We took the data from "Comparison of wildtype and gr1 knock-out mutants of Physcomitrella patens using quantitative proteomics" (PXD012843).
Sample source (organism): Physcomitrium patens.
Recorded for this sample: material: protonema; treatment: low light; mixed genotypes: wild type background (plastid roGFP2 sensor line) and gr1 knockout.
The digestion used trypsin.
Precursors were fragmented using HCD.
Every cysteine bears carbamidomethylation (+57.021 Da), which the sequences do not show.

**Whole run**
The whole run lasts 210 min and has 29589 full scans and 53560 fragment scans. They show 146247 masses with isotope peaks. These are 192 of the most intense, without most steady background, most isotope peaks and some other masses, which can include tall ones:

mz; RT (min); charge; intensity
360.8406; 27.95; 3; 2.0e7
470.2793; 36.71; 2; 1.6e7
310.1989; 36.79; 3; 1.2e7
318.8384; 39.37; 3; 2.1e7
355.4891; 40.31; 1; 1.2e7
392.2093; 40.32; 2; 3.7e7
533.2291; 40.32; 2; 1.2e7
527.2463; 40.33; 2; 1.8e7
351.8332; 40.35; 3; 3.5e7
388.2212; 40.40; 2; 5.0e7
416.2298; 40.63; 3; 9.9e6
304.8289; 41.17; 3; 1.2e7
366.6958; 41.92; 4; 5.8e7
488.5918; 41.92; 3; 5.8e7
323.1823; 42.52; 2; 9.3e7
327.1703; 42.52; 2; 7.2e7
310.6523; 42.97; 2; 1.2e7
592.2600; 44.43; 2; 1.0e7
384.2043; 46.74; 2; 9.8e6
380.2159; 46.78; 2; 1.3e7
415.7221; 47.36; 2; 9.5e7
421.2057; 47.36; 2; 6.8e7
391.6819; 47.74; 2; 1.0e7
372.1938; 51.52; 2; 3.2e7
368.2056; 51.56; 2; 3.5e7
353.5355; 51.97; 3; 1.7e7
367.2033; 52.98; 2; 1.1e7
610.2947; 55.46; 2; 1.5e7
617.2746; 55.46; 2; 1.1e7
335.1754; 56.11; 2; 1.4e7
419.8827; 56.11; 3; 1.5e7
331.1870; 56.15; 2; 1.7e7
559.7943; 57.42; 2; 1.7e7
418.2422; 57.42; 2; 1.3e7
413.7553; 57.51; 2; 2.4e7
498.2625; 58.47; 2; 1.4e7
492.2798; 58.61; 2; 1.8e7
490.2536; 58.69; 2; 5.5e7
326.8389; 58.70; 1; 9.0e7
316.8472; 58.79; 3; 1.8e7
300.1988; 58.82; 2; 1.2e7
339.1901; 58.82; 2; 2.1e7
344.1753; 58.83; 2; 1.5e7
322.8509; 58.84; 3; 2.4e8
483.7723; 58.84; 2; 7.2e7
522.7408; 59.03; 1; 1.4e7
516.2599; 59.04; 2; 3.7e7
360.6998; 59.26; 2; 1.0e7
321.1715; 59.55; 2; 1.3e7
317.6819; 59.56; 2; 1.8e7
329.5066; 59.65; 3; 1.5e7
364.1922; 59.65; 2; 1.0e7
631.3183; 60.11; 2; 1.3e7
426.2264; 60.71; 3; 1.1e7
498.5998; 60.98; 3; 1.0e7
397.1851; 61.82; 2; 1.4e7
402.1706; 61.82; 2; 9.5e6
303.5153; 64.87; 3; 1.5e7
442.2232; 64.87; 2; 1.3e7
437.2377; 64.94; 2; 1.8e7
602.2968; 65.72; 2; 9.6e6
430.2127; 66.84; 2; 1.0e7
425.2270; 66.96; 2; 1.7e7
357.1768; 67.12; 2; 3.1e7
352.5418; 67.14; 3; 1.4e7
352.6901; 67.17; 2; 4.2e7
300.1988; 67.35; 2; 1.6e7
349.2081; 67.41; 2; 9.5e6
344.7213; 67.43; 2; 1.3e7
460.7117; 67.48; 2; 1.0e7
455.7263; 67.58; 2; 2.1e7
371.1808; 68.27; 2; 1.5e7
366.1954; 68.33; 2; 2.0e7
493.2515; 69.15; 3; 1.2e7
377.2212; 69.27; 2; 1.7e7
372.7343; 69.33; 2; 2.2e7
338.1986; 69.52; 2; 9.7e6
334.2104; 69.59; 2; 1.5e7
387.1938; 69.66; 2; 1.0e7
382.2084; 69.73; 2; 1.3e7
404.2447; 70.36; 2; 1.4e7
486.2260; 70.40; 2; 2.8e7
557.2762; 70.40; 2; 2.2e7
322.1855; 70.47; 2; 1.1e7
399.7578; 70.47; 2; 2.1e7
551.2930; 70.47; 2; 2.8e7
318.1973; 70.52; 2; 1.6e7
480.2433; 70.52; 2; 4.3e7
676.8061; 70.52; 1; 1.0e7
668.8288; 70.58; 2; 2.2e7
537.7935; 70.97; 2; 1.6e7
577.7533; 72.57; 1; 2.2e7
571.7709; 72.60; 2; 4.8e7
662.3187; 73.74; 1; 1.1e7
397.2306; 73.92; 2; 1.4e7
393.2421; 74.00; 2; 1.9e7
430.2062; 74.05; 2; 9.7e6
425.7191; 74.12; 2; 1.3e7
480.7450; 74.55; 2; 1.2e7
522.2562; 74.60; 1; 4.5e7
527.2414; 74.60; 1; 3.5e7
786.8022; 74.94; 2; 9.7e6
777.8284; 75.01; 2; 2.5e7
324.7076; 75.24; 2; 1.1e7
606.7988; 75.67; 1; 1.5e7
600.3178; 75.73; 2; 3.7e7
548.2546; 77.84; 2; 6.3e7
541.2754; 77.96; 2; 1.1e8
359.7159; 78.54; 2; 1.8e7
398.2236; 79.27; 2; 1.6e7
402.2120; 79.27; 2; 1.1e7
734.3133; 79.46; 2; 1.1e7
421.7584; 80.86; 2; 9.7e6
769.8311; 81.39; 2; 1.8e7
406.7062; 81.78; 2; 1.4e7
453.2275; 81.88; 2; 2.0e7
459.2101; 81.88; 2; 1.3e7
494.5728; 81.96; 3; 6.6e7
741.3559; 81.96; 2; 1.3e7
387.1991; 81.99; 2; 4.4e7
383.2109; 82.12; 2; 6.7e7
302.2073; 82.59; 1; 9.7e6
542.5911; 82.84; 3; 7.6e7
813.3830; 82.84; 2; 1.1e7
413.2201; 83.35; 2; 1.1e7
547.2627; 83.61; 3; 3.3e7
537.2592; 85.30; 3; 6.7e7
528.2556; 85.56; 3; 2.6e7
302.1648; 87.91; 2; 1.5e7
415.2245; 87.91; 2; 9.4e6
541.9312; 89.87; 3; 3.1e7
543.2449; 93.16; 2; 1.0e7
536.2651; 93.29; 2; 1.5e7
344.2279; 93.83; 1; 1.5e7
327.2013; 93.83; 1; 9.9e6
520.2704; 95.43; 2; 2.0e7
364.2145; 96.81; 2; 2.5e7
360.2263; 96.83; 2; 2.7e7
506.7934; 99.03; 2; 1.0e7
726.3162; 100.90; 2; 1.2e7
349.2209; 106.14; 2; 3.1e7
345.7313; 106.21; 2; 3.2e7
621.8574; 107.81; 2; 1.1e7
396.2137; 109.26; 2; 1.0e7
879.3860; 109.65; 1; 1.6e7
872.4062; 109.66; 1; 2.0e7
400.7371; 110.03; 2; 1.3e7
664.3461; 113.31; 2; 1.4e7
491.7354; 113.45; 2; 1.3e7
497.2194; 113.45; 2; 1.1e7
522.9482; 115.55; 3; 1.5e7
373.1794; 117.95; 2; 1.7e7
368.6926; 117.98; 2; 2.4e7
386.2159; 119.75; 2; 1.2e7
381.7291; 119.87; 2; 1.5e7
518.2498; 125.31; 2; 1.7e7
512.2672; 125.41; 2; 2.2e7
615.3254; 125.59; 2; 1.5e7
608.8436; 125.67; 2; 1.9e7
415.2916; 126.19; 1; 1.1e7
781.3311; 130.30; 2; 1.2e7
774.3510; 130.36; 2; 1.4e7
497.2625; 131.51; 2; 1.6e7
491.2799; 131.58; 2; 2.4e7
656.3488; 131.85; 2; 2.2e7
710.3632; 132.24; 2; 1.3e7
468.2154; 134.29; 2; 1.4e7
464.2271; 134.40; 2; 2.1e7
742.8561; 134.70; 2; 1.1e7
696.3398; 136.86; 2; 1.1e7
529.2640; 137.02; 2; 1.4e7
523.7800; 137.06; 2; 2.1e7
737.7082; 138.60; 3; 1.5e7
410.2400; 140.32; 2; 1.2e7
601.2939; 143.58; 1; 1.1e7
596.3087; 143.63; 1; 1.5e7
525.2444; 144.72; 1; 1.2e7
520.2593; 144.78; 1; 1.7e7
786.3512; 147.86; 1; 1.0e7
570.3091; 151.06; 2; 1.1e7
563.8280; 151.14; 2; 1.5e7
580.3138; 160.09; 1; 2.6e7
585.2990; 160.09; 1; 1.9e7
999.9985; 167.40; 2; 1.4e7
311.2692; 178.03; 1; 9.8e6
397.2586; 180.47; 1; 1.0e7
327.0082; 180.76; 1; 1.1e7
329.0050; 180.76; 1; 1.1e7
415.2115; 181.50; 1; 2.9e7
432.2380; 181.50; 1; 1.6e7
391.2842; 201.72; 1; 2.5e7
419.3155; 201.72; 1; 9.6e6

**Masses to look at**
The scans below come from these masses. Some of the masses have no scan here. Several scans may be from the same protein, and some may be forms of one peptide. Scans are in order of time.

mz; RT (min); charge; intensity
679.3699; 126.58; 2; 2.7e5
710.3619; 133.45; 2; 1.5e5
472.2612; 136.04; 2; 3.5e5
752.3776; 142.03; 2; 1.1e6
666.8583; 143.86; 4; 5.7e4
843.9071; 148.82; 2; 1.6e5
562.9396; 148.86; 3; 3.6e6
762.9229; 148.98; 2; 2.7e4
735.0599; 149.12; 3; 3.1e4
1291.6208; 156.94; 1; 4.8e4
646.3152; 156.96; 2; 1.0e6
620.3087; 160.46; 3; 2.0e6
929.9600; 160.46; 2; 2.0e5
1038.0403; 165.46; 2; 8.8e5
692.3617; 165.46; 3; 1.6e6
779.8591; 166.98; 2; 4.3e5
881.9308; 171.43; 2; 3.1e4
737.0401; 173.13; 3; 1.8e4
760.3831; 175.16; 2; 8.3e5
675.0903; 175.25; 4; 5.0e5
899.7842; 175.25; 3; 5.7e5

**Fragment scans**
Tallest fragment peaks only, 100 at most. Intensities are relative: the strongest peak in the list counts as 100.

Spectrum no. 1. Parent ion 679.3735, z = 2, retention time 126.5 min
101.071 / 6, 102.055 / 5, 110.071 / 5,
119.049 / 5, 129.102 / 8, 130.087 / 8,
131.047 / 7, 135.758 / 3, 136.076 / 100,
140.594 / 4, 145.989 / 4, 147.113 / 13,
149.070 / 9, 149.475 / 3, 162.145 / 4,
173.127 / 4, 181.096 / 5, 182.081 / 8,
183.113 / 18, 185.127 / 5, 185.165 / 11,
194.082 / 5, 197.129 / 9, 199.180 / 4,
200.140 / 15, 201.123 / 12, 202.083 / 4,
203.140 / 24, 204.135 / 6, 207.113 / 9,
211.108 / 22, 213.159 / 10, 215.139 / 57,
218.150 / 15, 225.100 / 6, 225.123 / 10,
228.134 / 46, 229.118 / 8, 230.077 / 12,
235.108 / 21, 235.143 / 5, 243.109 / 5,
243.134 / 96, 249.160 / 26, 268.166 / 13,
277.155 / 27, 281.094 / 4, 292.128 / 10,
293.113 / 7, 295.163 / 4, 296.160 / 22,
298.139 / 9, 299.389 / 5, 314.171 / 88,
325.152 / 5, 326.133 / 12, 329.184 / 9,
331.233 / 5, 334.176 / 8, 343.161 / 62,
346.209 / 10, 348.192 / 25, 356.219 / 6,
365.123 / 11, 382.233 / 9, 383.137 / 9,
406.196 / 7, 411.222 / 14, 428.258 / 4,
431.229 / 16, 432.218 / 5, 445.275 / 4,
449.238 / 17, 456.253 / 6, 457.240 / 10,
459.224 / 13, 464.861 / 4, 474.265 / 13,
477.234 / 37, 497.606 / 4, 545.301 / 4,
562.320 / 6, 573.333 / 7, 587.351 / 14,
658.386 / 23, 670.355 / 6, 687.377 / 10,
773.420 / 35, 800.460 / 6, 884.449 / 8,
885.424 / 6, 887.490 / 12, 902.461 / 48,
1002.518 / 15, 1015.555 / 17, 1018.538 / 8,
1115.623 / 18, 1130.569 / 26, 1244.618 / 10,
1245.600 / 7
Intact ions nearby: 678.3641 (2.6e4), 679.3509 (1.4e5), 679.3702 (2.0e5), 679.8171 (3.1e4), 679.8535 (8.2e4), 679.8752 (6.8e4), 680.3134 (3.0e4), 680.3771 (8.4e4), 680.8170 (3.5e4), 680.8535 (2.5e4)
Fragment matches:
b2: 243.134
a2: 215.139
y9: 1002.518
y2-H2O: 200.140
y2: 218.150
y1: 147.113
y8: 887.490
y2-NH3: 201.123
b2-H2O: 225.123
y6: 687.377
y1-NH3: 130.087
y1-H2O: 129.102
y5: 573.333
y7: 800.460
b3: 356.219
Imm-Q: 101.071
Imm-E: 102.055
y3: 331.233
y4: 445.275
Putative IDs:
1) IELDSLNQNLAK: 99%

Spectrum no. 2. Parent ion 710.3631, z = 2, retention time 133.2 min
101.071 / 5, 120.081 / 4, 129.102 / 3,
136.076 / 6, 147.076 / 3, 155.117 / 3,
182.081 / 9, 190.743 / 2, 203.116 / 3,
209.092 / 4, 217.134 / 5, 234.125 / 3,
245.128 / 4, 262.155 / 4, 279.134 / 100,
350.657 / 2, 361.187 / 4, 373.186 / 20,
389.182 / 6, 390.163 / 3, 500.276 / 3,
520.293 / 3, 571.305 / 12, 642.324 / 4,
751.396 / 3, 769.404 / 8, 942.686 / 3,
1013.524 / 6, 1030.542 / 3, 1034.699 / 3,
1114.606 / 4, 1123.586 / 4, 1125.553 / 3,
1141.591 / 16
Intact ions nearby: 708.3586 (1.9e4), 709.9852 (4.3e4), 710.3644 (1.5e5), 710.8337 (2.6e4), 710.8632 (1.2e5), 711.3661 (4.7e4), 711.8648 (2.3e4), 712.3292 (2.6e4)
Fragment matches:
y2: 279.134
int. PFQ: 373.186
b10: 1141.591
b5: 571.305
y1: 182.081
b7: 769.404
b9: 1013.524
Imm-Y: 136.076
y3-H2O: 389.182
Imm-Q: 101.071
int. PF-CO: 217.134
int. PF: 245.128
Imm-F: 120.081
b10-H2O: 1123.586
b4: 500.276
b7-H2O: 751.396
y3-NH3: 390.163
Putative IDs:
1) KEEIAPTPFQPY: 99%

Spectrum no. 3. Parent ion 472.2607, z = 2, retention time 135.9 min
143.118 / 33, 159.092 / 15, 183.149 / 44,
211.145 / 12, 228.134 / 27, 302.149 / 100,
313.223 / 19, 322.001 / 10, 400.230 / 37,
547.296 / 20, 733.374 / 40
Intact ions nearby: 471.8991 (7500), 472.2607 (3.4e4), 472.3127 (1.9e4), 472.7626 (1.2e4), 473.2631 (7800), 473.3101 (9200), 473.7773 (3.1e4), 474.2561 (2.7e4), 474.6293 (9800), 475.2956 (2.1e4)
Fragment matches:
int. FPG: 302.149
a2: 183.149
y6: 733.374
y4: 400.230
y5: 547.296
Imm-W: 159.092
b2: 211.145
Putative IDs:
1) PLWFPGAR: 90%

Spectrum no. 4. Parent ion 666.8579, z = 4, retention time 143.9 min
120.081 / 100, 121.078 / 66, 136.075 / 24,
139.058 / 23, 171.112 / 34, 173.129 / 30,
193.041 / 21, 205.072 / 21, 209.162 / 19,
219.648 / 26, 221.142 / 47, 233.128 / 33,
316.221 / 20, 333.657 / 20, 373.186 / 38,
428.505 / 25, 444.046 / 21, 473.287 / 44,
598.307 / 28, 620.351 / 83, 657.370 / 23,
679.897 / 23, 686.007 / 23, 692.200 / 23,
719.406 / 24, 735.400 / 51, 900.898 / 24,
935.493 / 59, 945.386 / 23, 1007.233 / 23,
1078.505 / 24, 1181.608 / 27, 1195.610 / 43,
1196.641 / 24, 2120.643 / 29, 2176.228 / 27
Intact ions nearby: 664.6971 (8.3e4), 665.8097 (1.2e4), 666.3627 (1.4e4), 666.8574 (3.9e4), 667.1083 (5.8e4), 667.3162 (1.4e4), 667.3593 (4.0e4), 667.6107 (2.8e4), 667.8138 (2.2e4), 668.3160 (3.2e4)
Fragment matches:
Imm-F: 120.081
y5: 620.351
y8: 935.493
b13^2+: 735.400
y4: 473.287
y10: 1195.610
int. PFQ: 373.186
int. GL: 171.112
a2: 173.129
y10^2+: 598.307
b21^2+: 1181.608
Imm-Y: 136.075
y6: 719.406
Putative IDs:
1) ISKKEEIAPTPFQPYSEVFGLQR: 90%

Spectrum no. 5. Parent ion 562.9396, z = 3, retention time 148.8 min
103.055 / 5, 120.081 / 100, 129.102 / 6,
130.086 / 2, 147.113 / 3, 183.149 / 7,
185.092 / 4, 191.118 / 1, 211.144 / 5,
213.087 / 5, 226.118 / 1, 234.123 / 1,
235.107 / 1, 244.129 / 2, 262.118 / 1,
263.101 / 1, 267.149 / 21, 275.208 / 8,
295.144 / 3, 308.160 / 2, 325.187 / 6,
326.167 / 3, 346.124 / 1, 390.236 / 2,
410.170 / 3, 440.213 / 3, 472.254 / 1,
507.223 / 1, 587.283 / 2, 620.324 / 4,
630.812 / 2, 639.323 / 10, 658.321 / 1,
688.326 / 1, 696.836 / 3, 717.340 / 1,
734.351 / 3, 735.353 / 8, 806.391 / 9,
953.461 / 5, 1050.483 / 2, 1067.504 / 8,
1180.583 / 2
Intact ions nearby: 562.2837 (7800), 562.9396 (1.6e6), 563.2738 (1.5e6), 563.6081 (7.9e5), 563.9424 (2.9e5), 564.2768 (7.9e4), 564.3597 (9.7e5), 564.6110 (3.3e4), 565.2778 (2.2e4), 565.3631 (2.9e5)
Fragment matches:
Imm-F: 120.081
a2: 267.149
y11^2+: 639.323
y7: 806.391
y2: 275.208
y6: 735.353
int. PL-CO: 183.149
y1-H2O: 129.102
int. PLN: 325.187
y8: 953.461
int. DP: 213.087
int. PL: 211.144
y5: 620.324
int. DP-CO: 185.092
y1: 147.113
b2: 295.144
y12^2+: 696.836
b3: 410.170
b6: 734.351
int. DPLN: 440.213
y3: 390.236
y9-NH3: 1050.483
y11-NH3^2+: 630.812
y1-NH3: 130.086
int. DK: 244.129
y10: 1180.583
int. NF-CO: 234.123
int. FD: 263.101
b4: 507.223
int. PLNF: 472.254
y6-H2O: 717.340
int. NF: 262.118
int. FD-CO: 235.107
y12-NH3^2+: 688.326
int. DTE: 346.124
int. PLNFAD: 658.321
Putative IDs:
1) FFDPLNFADTEDKK: 99%

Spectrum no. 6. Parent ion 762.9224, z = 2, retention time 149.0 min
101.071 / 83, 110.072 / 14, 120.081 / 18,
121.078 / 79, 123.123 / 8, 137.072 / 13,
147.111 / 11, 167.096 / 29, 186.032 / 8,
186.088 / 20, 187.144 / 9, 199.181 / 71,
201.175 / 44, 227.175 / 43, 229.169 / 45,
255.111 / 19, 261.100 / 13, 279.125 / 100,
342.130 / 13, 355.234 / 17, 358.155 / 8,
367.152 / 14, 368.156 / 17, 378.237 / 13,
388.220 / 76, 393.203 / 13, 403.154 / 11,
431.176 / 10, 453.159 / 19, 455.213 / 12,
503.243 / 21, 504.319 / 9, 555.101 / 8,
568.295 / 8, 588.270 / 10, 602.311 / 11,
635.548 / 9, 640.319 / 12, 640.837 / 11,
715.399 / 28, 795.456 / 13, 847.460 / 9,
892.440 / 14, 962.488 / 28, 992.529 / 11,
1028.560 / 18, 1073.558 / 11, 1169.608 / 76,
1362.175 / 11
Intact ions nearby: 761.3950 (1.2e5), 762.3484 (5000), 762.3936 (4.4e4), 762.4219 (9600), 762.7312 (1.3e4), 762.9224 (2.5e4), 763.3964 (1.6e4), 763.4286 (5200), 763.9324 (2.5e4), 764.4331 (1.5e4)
Fragment matches:
Imm-Q: 101.071
y11: 1169.608
y4: 388.220
a2: 199.181
b2: 227.175
y7: 715.399
y5: 503.243
b3: 355.234
int. PED: 342.130
int. PEDI: 455.213
y12-H2O^2+: 640.319
y6: 602.311
y1: 147.111
int. PEDII: 568.295
Putative IDs:
1) LLQPEDIIVDPSGK isolated at M+1: 99%

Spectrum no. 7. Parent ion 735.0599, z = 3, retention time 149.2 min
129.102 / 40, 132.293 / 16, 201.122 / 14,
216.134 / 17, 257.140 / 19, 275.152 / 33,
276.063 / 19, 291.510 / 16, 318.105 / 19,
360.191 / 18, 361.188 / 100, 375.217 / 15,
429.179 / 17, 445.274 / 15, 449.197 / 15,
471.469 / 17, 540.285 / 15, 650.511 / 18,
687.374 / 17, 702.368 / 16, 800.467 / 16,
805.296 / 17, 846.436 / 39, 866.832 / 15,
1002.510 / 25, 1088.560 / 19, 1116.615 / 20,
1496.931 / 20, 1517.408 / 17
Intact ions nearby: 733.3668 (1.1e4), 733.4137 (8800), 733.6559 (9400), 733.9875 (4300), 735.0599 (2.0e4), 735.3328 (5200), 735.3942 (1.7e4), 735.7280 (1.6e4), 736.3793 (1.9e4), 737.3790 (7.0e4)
Relative to scan 1, the neutral mass is about 845.43 Da heavier. Recurring here: that scan's y4, y6, y7 and y9. Moved by the same mass: scan 1's b2 to 1088.560 (b9 here).
Fragment matches:
y1-H2O: 129.102
b7: 846.436
y9: 1002.510
b9: 1088.560
y6: 687.374
b2: 216.134
b12^2+: 702.368
y7: 800.467
y4: 445.274
y2-NH3: 201.122
Putative IDs:
1) KSPEYLQIELDSLNQNLAK: 90%

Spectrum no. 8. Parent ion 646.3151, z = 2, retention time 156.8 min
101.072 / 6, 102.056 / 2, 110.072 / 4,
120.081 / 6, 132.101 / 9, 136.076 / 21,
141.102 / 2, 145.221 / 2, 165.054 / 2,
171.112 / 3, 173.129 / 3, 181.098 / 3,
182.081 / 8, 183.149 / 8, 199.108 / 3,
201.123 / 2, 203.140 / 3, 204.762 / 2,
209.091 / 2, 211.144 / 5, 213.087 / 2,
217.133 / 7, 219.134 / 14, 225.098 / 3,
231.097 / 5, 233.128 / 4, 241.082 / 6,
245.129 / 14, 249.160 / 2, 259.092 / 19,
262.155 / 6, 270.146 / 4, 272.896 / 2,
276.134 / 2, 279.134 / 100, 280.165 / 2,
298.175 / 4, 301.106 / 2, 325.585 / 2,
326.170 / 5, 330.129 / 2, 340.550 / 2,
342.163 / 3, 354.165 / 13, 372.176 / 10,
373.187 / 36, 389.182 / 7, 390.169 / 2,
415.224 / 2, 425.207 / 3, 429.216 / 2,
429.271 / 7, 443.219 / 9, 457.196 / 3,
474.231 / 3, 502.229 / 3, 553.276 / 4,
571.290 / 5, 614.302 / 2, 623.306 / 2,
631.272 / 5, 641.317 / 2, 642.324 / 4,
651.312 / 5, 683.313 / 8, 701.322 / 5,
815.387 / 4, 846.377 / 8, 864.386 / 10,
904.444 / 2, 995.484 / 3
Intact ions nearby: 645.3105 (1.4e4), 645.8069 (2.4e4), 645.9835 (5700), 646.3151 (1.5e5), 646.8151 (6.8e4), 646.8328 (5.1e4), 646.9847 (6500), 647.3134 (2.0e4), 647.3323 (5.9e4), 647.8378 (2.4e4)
Compared with scan 2, this peptide measures about 128.10 Da lighter. Recurring here: that scan's y1 and y2. Shifted by that mass: scan 2's b4 to 372.176 (b3 here), b7 to 641.317 (b6 here).
Fragment matches:
y2: 279.134
int. PFQ: 373.187
Imm-Y: 136.076
b2: 259.092
int. PF: 245.129
b3-H2O: 354.165
b3: 372.176
y1: 182.081
int. PF-CO: 217.133
y3-H2O: 389.182
Imm-F: 120.081
Imm-Q: 101.072
b2-H2O: 241.082
a2: 231.097
y5: 651.312
int. PTPFQ: 571.290
int. APT: 270.146
int. PT: 199.108
int. TPFQ: 474.231
int. PT-CO: 171.112
b9-H2O: 995.484
b4-H2O: 425.207
int. PT-H2O: 181.098
b6-H2O: 623.306
b6: 641.317
int. FQ: 276.134
y3-NH3: 390.169
a1: 102.056
Putative IDs:
1) EEIAPTPFQPY: 99%

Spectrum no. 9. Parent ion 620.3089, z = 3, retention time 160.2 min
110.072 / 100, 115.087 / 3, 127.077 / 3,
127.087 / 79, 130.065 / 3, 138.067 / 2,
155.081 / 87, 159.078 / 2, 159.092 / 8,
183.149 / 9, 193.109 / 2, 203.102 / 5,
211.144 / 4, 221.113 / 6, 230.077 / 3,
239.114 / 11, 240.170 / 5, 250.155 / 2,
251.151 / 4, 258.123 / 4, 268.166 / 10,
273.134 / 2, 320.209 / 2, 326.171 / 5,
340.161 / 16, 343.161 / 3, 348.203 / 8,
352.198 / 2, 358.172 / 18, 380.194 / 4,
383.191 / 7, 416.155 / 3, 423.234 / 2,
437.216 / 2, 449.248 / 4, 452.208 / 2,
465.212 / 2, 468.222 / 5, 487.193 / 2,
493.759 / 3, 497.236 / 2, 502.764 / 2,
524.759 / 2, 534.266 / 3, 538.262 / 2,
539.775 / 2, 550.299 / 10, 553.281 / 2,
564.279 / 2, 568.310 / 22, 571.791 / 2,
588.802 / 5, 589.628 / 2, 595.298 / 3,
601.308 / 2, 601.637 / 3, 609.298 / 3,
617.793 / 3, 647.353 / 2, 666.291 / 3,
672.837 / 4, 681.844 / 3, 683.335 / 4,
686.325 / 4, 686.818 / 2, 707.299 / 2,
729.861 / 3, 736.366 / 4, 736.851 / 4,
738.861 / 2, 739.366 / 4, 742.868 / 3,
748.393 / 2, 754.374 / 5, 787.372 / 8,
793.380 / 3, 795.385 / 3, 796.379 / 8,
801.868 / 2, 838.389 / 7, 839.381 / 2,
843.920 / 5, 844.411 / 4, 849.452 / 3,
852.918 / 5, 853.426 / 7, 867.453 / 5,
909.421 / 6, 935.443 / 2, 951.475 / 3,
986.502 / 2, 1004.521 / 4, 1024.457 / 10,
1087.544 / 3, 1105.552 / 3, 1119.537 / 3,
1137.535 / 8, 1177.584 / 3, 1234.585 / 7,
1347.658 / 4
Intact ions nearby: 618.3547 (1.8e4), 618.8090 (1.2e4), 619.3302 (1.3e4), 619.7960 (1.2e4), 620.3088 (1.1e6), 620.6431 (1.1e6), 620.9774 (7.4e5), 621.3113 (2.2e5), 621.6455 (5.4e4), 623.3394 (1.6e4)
Fragment matches:
Imm-H: 110.072
b2: 155.081
a2: 127.087
y5: 568.310
y3: 358.172
y3-H2O: 340.161
int. TH: 239.114
y5-H2O: 550.299
b3: 268.166
int. PL-CO: 183.149
Imm-W: 159.092
y14-H2O^2+: 787.372
y14^2+: 796.379
int. PLH: 348.203
y15^2+ isotope: 853.426
b4: 383.191
y2: 221.113
y8: 867.453
y7: 754.374
y15^2+: 852.918
a3: 240.170
y15-H2O^2+: 843.920
y2-H2O: 203.102
b11^2+: 588.802
int. PLD: 326.171
b13-NH3^2+: 686.325
int. HL: 251.151
y6: 683.335
int. PL: 211.144
y13^2+ isotope: 739.366
int. WA: 258.123
y15-NH3^2+: 844.411
int. PLHT: 449.248
y7-H2O: 736.366
y12-H2O^2+: 672.837
y9: 1004.521
y13-H2O^2+: 729.861
y8-H2O: 849.452
y9-H2O^2+: 493.759
b10: 1105.552
y12^2+: 681.844
b6-NH3: 666.291
int. DNW: 416.155
int. LDN: 343.161
int. DN: 230.077
b14-NH3^2+: 742.868
b10-H2O: 1087.544
y9^2+: 502.764
b10^2+: 553.281
int. THL: 352.198
b5: 497.236
int. HLAD: 437.216
int. DNWA: 487.193
y13^2+: 738.861
y9-H2O: 986.502
b3-H2O: 250.155
int. ATHL: 423.234
Putative IDs:
1) GPLDNWATHLADPLHTT: 99%

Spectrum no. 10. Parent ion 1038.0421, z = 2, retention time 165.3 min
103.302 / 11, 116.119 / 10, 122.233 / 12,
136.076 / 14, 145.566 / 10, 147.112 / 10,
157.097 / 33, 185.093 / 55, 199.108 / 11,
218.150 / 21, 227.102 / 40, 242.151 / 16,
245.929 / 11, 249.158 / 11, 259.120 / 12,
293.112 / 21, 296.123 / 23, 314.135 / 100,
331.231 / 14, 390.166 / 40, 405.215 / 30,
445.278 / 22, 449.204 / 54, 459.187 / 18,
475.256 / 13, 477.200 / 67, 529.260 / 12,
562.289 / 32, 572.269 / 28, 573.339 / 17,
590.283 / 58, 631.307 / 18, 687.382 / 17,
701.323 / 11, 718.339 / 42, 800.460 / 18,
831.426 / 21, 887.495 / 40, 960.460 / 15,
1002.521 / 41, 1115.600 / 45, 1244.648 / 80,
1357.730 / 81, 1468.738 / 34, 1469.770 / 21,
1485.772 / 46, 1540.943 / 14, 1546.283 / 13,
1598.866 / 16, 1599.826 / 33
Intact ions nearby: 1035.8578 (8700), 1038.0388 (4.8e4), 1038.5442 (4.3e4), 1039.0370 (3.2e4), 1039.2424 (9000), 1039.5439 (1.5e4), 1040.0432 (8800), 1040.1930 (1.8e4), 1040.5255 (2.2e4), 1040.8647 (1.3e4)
Against scan 7, this peptide measures about 128.09 Da lighter. The peaks in common include scan 7's y4, y6, y7 and y9. Shifted by that mass: that scan's b7 to 718.339 (b6 here), b9 to 960.460 (b8 here).
Fragment matches:
b3: 314.135
y12: 1357.730
y11: 1244.648
b4: 477.200
b5: 590.283
b2: 185.093
a4: 449.204
y13: 1485.772
y10: 1115.600
b6: 718.339
y9: 1002.521
int. PEY: 390.166
y8: 887.495
int. PE: 227.102
y13-NH3: 1468.738
a2: 157.097
a5: 562.289
int. YLQ: 405.215
b5-H2O: 572.269
b3-H2O: 296.123
y4: 445.278
y2: 218.150
int. EY: 293.112
b7: 831.426
int. PEYLQ: 631.307
b4-H2O: 459.187
y7: 800.460
y6: 687.382
y5: 573.339
int. LQ: 242.151
y14: 1598.866
b8: 960.460
Imm-Y: 136.076
y3: 331.231
int. PE-CO: 199.108
b6-NH3: 701.323
y1: 147.112
Putative IDs:
1) SPEYLQIELDSLNQNLAK: 99%

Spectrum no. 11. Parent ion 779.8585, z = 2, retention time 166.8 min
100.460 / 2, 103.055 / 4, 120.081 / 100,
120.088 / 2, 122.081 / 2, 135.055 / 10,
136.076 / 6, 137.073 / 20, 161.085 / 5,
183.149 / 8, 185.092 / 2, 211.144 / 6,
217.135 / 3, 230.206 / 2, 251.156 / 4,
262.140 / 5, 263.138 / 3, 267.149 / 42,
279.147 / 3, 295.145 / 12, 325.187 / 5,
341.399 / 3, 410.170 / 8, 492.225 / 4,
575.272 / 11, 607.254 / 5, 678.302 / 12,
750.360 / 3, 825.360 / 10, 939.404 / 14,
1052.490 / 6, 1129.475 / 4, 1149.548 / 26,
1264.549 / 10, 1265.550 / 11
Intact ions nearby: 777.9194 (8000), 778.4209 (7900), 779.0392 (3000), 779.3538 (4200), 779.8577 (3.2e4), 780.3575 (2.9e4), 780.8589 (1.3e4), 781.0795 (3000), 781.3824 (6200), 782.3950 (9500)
Relative to scan 5, this peptide measures about 128.09 Da lighter. The peaks in common include scan 5's b2 and b3. Shifted by that mass: that scan's y3 to 262.140 (y2 here), y5 to 492.225 (y4 here), y6 to 607.254 (y5 here), y7 to 678.302 (y6 here), y8 to 825.360 (y7 here).
Fragment matches:
Imm-F: 120.081
a2: 267.149
y10: 1149.548
y8: 939.404
b2: 295.145
y6: 678.302
y10^2+: 575.272
y11 isotope: 1265.550
y11: 1264.549
y7: 825.360
b3: 410.170
int. PL-CO: 183.149
int. PL: 211.144
y9: 1052.490
int. PLN: 325.187
y5: 607.254
y2: 262.140
y4: 492.225
Putative IDs:
1) FFDPLNFADTEDK: 99%

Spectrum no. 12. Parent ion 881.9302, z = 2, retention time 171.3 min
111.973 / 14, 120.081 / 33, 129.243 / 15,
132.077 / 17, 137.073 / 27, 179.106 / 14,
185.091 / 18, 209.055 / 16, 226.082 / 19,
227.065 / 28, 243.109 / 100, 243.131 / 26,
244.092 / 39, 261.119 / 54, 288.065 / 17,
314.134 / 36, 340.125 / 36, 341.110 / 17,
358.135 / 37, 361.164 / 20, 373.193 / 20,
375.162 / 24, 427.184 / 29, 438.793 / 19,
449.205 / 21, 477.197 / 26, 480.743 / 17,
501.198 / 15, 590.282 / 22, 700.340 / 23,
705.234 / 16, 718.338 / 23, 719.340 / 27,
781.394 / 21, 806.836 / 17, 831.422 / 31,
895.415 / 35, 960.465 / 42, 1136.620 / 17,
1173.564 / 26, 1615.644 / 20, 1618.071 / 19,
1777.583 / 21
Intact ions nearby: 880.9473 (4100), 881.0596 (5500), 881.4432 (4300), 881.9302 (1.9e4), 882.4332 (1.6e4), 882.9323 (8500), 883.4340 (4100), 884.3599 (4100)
Compared with scan 10, this peptide measures about 312.22 Da lighter. The peaks in common include scan 10's b2, b3, b4, b5, b6, b7 and b8. Shifted by that mass: that scan's y5 to 261.119 (y2 here), y6 to 375.162 (y3 here), y13 to 1173.564 (y10 here).
Fragment matches:
y2-H2O: 243.109
y2: 261.119
b8: 960.465
y2-NH3: 244.092
y3-NH3: 358.135
b3: 314.134
b7: 831.422
y10: 1173.564
b4: 477.197
y3: 375.162
b6: 718.338
b5: 590.282
a4: 449.205
b2: 185.091
Putative IDs:
1) SPEYLQIELDSLNQN: 99%

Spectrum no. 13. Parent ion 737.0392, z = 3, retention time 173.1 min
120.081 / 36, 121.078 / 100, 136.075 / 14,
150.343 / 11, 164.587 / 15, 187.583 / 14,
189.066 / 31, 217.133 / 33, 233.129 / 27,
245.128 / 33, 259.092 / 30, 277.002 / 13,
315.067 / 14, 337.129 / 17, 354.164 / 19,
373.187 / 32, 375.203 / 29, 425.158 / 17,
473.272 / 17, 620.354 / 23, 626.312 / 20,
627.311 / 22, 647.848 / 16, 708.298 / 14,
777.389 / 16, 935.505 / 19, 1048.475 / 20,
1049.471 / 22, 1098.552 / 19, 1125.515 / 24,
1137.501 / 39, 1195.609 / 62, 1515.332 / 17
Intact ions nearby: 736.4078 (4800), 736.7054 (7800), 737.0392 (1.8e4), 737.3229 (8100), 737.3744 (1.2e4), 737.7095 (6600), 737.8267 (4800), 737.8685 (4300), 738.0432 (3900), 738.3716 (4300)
Fragment matches:
y10: 1195.609
Imm-F: 120.081
int. PFQ: 373.187
b2: 259.092
y5: 620.354
y9: 1098.552
y8: 935.505
b3-H2O: 354.164
Imm-Y: 136.075
Putative IDs:
1) EEIAPTPFQPYSEVFGLQR isolated at M+1: 90%

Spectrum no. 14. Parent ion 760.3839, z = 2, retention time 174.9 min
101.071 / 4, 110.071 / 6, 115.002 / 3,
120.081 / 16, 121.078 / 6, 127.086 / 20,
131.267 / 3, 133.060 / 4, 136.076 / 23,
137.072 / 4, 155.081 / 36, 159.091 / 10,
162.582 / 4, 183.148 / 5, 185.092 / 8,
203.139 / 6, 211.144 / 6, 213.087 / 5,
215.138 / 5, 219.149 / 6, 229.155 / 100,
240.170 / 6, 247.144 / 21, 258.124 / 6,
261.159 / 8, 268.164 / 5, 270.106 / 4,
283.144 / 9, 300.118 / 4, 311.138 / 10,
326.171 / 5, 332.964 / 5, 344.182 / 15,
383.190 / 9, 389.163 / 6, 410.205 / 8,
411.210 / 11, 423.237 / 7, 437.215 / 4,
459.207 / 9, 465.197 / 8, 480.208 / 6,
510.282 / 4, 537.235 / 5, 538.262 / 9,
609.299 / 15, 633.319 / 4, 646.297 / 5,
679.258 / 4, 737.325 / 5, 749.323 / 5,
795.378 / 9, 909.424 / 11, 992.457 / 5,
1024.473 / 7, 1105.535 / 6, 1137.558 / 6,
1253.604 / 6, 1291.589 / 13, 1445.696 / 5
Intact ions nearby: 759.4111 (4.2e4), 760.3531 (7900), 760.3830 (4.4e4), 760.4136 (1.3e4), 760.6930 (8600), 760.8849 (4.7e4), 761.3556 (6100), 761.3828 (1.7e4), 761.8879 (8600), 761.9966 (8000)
Against scan 9, the neutral mass is about 339.15 Da lighter. Shared peaks include that scan's b2, b3, b4 and b10. Shifted by that mass: scan 9's y5 to 229.155 (y2 here), y6 to 344.182 (y3 here).
Fragment matches:
y2: 229.155
b2: 155.081
a2: 127.086
y3: 344.182
b12: 1291.589
Imm-W: 159.091
b4: 383.190
int. DP-CO: 185.092
a3: 240.170
b10: 1105.535
y10: 1137.558
Imm-H: 110.071
int. WA: 258.124
y2-H2O: 211.144
b5-NH3: 480.208
b12^2+: 646.297
y13-NH3: 1445.696
int. DP: 213.087
y3-H2O: 326.171
b7-NH3: 737.325
b3: 268.164
b9: 992.457
b2-H2O: 137.072
y5-H2O: 510.282
Putative IDs:
1) GPLDNWATHLADPL: 99%

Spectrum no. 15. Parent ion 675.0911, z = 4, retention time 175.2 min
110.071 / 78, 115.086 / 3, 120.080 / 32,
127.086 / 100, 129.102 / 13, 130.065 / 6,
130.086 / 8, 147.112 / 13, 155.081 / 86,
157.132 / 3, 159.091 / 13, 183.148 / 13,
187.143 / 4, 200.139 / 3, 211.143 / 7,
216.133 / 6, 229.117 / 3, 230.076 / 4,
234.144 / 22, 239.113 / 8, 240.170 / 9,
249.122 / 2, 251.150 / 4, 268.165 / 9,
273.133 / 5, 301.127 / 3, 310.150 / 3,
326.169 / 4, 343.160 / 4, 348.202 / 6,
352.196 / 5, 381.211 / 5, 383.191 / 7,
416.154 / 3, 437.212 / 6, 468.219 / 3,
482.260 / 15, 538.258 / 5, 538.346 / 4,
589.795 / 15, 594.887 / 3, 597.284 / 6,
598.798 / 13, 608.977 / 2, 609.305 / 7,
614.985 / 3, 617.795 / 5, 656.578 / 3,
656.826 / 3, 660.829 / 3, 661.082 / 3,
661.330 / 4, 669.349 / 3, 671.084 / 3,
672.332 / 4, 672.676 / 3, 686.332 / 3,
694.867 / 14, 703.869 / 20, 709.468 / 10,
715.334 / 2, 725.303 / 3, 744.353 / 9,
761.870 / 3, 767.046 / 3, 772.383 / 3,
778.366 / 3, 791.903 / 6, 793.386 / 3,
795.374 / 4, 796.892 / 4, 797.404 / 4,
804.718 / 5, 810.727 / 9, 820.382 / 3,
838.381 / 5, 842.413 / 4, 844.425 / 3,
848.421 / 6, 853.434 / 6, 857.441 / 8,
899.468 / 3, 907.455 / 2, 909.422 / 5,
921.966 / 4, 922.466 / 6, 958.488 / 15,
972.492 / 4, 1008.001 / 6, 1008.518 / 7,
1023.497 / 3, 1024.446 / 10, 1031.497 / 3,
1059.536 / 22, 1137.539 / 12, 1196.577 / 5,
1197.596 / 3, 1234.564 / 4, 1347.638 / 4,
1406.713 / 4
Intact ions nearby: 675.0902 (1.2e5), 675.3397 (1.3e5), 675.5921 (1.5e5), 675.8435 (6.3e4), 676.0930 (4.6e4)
Against scan 9, the neutral mass is about 838.43 Da heavier. Shared peaks include that scan's b2, b3 and b4. Shifted by that mass, divided by the ion's charge: scan 9's y2 to 1059.536 (y9 here), y3 to 1196.577 (y10 here), y5 to 1406.713 (y12 here), y9^2+ to 921.966 (y16^2+ here).
Fragment matches:
a2: 127.086
b2: 155.081
Imm-H: 110.071
Imm-F: 120.080
y9: 1059.536
y2: 234.144
y12^2+: 703.869
y8: 958.488
y10-H2O^2+: 589.795
y4: 482.260
y12-H2O^2+: 694.867
y1: 147.112
int. PL-CO: 183.148
y1-H2O: 129.102
Imm-W: 159.091
y10^2+: 598.798
a3: 240.170
y6: 744.353
b3: 268.165
y21^3+: 810.727
y1-NH3: 130.086
int. TH: 239.113
y7: 857.441
int. PL: 211.143
b4: 383.191
y15^2+: 853.434
int. PLH: 348.202
y5: 597.284
y18^2+: 1008.001
y22^3+: 848.421
y16^2+ isotope: 922.466
int. HLAD: 437.212
y2-H2O: 216.133
y3: 381.211
y10: 1196.577
b8-NH3: 838.381
int. THL: 352.196
int. NW-CO: 273.133
int. DN: 230.076
int. PLD: 326.169
y14^2+: 796.892
y16^2+: 921.966
y23^4+ 2nd isotope: 661.330
y17^2+: 972.492
int. HL: 251.150
int. LDN: 343.160
y12: 1406.713
y23^4+: 660.829
int. LD: 229.117
y16^3+: 614.985
y20^3+: 772.383
int. DNW: 416.154
y23^4+ isotope: 661.082
int. NW: 301.127
y15-H2O^2+: 844.425
int. ATH: 310.150
int. TF: 249.122
Putative IDs:
1) GPLDNWATHLADPLHTTIFDTFSK: 99%

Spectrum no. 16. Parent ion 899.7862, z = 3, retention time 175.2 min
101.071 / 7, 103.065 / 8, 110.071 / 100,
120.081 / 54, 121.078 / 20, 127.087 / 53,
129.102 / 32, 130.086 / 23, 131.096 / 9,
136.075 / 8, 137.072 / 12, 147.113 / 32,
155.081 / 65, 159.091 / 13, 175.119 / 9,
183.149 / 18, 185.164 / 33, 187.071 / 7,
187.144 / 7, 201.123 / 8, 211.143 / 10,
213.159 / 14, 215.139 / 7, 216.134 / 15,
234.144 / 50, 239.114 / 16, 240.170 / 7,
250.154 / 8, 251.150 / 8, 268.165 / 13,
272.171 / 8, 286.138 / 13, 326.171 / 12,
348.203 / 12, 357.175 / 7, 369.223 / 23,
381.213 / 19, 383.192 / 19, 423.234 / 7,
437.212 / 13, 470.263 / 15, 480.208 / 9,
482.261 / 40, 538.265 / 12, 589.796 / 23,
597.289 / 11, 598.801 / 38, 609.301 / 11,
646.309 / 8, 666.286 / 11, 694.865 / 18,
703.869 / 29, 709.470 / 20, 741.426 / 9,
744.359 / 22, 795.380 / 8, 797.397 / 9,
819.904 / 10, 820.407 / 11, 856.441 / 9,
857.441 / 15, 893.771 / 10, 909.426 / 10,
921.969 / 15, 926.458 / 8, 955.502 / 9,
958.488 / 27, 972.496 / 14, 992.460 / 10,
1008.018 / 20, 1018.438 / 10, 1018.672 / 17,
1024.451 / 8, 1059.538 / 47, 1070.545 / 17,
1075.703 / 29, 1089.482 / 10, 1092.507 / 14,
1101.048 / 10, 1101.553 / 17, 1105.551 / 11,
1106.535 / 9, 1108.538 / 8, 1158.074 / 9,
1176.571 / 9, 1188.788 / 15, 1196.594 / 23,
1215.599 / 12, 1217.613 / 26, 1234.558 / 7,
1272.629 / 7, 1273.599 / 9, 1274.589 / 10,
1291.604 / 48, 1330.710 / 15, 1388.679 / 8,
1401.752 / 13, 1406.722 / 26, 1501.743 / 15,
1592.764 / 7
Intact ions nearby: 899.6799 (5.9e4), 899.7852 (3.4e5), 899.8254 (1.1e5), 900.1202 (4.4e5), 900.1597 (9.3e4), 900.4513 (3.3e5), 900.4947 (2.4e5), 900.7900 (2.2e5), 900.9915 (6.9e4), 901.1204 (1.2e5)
Same neutral mass as scan 15, in a different charge state and at about the same time. Recurring here: scan 15's y9, y10, y10^2+, y12, y12^2+, y16^2+, y17^2+ and y18^2+.
Fragment matches:
Imm-H: 110.071
b2: 155.081
Imm-F: 120.081
a2: 127.087
y2: 234.144
b12: 1291.604
y9: 1059.538
y4: 482.261
y10^2+: 598.801
y1-H2O: 129.102
y1: 147.113
y12^2+: 703.869
y8: 958.488
y12: 1406.722
y10-H2O^2+: 589.796
y10: 1196.594
y1-NH3: 130.086
y6: 744.359
y18^2+: 1008.018
y3: 381.213
b4: 383.192
int. PL-CO: 183.149
y12-H2O^2+: 694.865
y19^2+ isotope: 1101.553
int. TH: 239.114
y16^2+: 921.969
b14: 1501.743
y2-H2O: 216.134
y7: 857.441
y17^2+: 972.496
Imm-W: 159.091
b3: 268.165
int. HLAD: 437.212
b2-H2O: 137.072
int. PLD: 326.171
y21^2+: 1215.599
int. PLH: 348.203
b6-NH3: 666.286
b10: 1105.551
b15^2+ isotope: 820.407
y5: 597.289
prec-H2O^3+: 893.771
b9: 992.460
b12-NH3: 1274.589
int. PL: 211.143
b15^2+: 819.904
y19^2+: 1101.048
b12-H2O: 1273.599
b11: 1176.571
b5-NH3: 480.208
y20^2+: 1158.074
b3-H2O: 250.154
b12^2+: 646.309
int. HL: 251.150
b20^2+: 1108.538
int. AD: 187.071
a3: 240.170
int. ATHL: 423.234
int. TI-CO: 187.144
int. TI: 215.139
Putative IDs:
1) GPLDNWATHLADPLHTTIFDTFSK: 99%

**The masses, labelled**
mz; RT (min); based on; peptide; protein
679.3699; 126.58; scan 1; IELDSLNQNLAK; Chlorophyll a-b binding protein, chloroplastic (A9U3M1)
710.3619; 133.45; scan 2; KEEIAPTPFQPY; Chlorophyll a-b binding protein, chloroplastic (A9U3M1)
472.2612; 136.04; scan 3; PLWFPGAR; Chlorophyll a-b binding protein, chloroplastic (A9U3M1)
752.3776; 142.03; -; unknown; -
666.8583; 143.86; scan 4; ISKKEEIAPTPFQPYSEVFGLQR; Chlorophyll a-b binding protein, chloroplastic (A9U3M1)
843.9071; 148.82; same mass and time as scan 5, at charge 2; FFDPLNFADTEDKK; a variant or close relative of Chlorophyll a-b binding protein, chloroplastic (A9U3M1)
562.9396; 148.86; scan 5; FFDPLNFADTEDKK; a variant or close relative of Chlorophyll a-b binding protein, chloroplastic (A9U3M1)
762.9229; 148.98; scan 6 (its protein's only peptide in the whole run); LLQPEDIIVDPSGK isolated at M+1; Strictosidine synthase conserved region domain-containing protein (A0A2K1L808) (rests on one peptide)
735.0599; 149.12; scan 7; KSPEYLQIELDSLNQNLAK; Chlorophyll a-b binding protein, chloroplastic (A9U3M1)
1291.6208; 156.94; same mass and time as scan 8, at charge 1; EEIAPTPFQPY; Chlorophyll a-b binding protein, chloroplastic (A9U3M1)
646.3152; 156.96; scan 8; EEIAPTPFQPY; Chlorophyll a-b binding protein, chloroplastic (A9U3M1)
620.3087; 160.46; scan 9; GPLDNWATHLADPLHTT; Chlorophyll a-b binding protein, chloroplastic (A9U3M1)
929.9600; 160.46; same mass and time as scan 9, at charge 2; GPLDNWATHLADPLHTT; Chlorophyll a-b binding protein, chloroplastic (A9U3M1)
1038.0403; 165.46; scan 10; SPEYLQIELDSLNQNLAK; Chlorophyll a-b binding protein, chloroplastic (A9U3M1)
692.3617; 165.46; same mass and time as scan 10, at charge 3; SPEYLQIELDSLNQNLAK; Chlorophyll a-b binding protein, chloroplastic (A9U3M1)
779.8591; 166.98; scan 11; FFDPLNFADTEDK; a variant or close relative of Chlorophyll a-b binding protein, chloroplastic (A9U3M1)
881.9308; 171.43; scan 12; SPEYLQIELDSLNQN; Chlorophyll a-b binding protein, chloroplastic (A9U3M1)
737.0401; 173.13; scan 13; EEIAPTPFQPYSEVFGLQR isolated at M+1; Chlorophyll a-b binding protein, chloroplastic (A9U3M1)
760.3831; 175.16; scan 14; GPLDNWATHLADPL; Chlorophyll a-b binding protein, chloroplastic (A9U3M1)
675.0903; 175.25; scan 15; GPLDNWATHLADPLHTTIFDTFSK; Chlorophyll a-b binding protein, chloroplastic (A9U3M1)
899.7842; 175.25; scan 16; GPLDNWATHLADPLHTTIFDTFSK; Chlorophyll a-b binding protein, chloroplastic (A9U3M1)

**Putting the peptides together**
- Scans 1, 2, 3, 4, 5, 7, 8, 9, 10, 11, 12, 13, 14, 15 and 16: 14 peptides of Chlorophyll a-b binding protein, chloroplastic (LOC112281442, A9U3M1) or of its close relatives.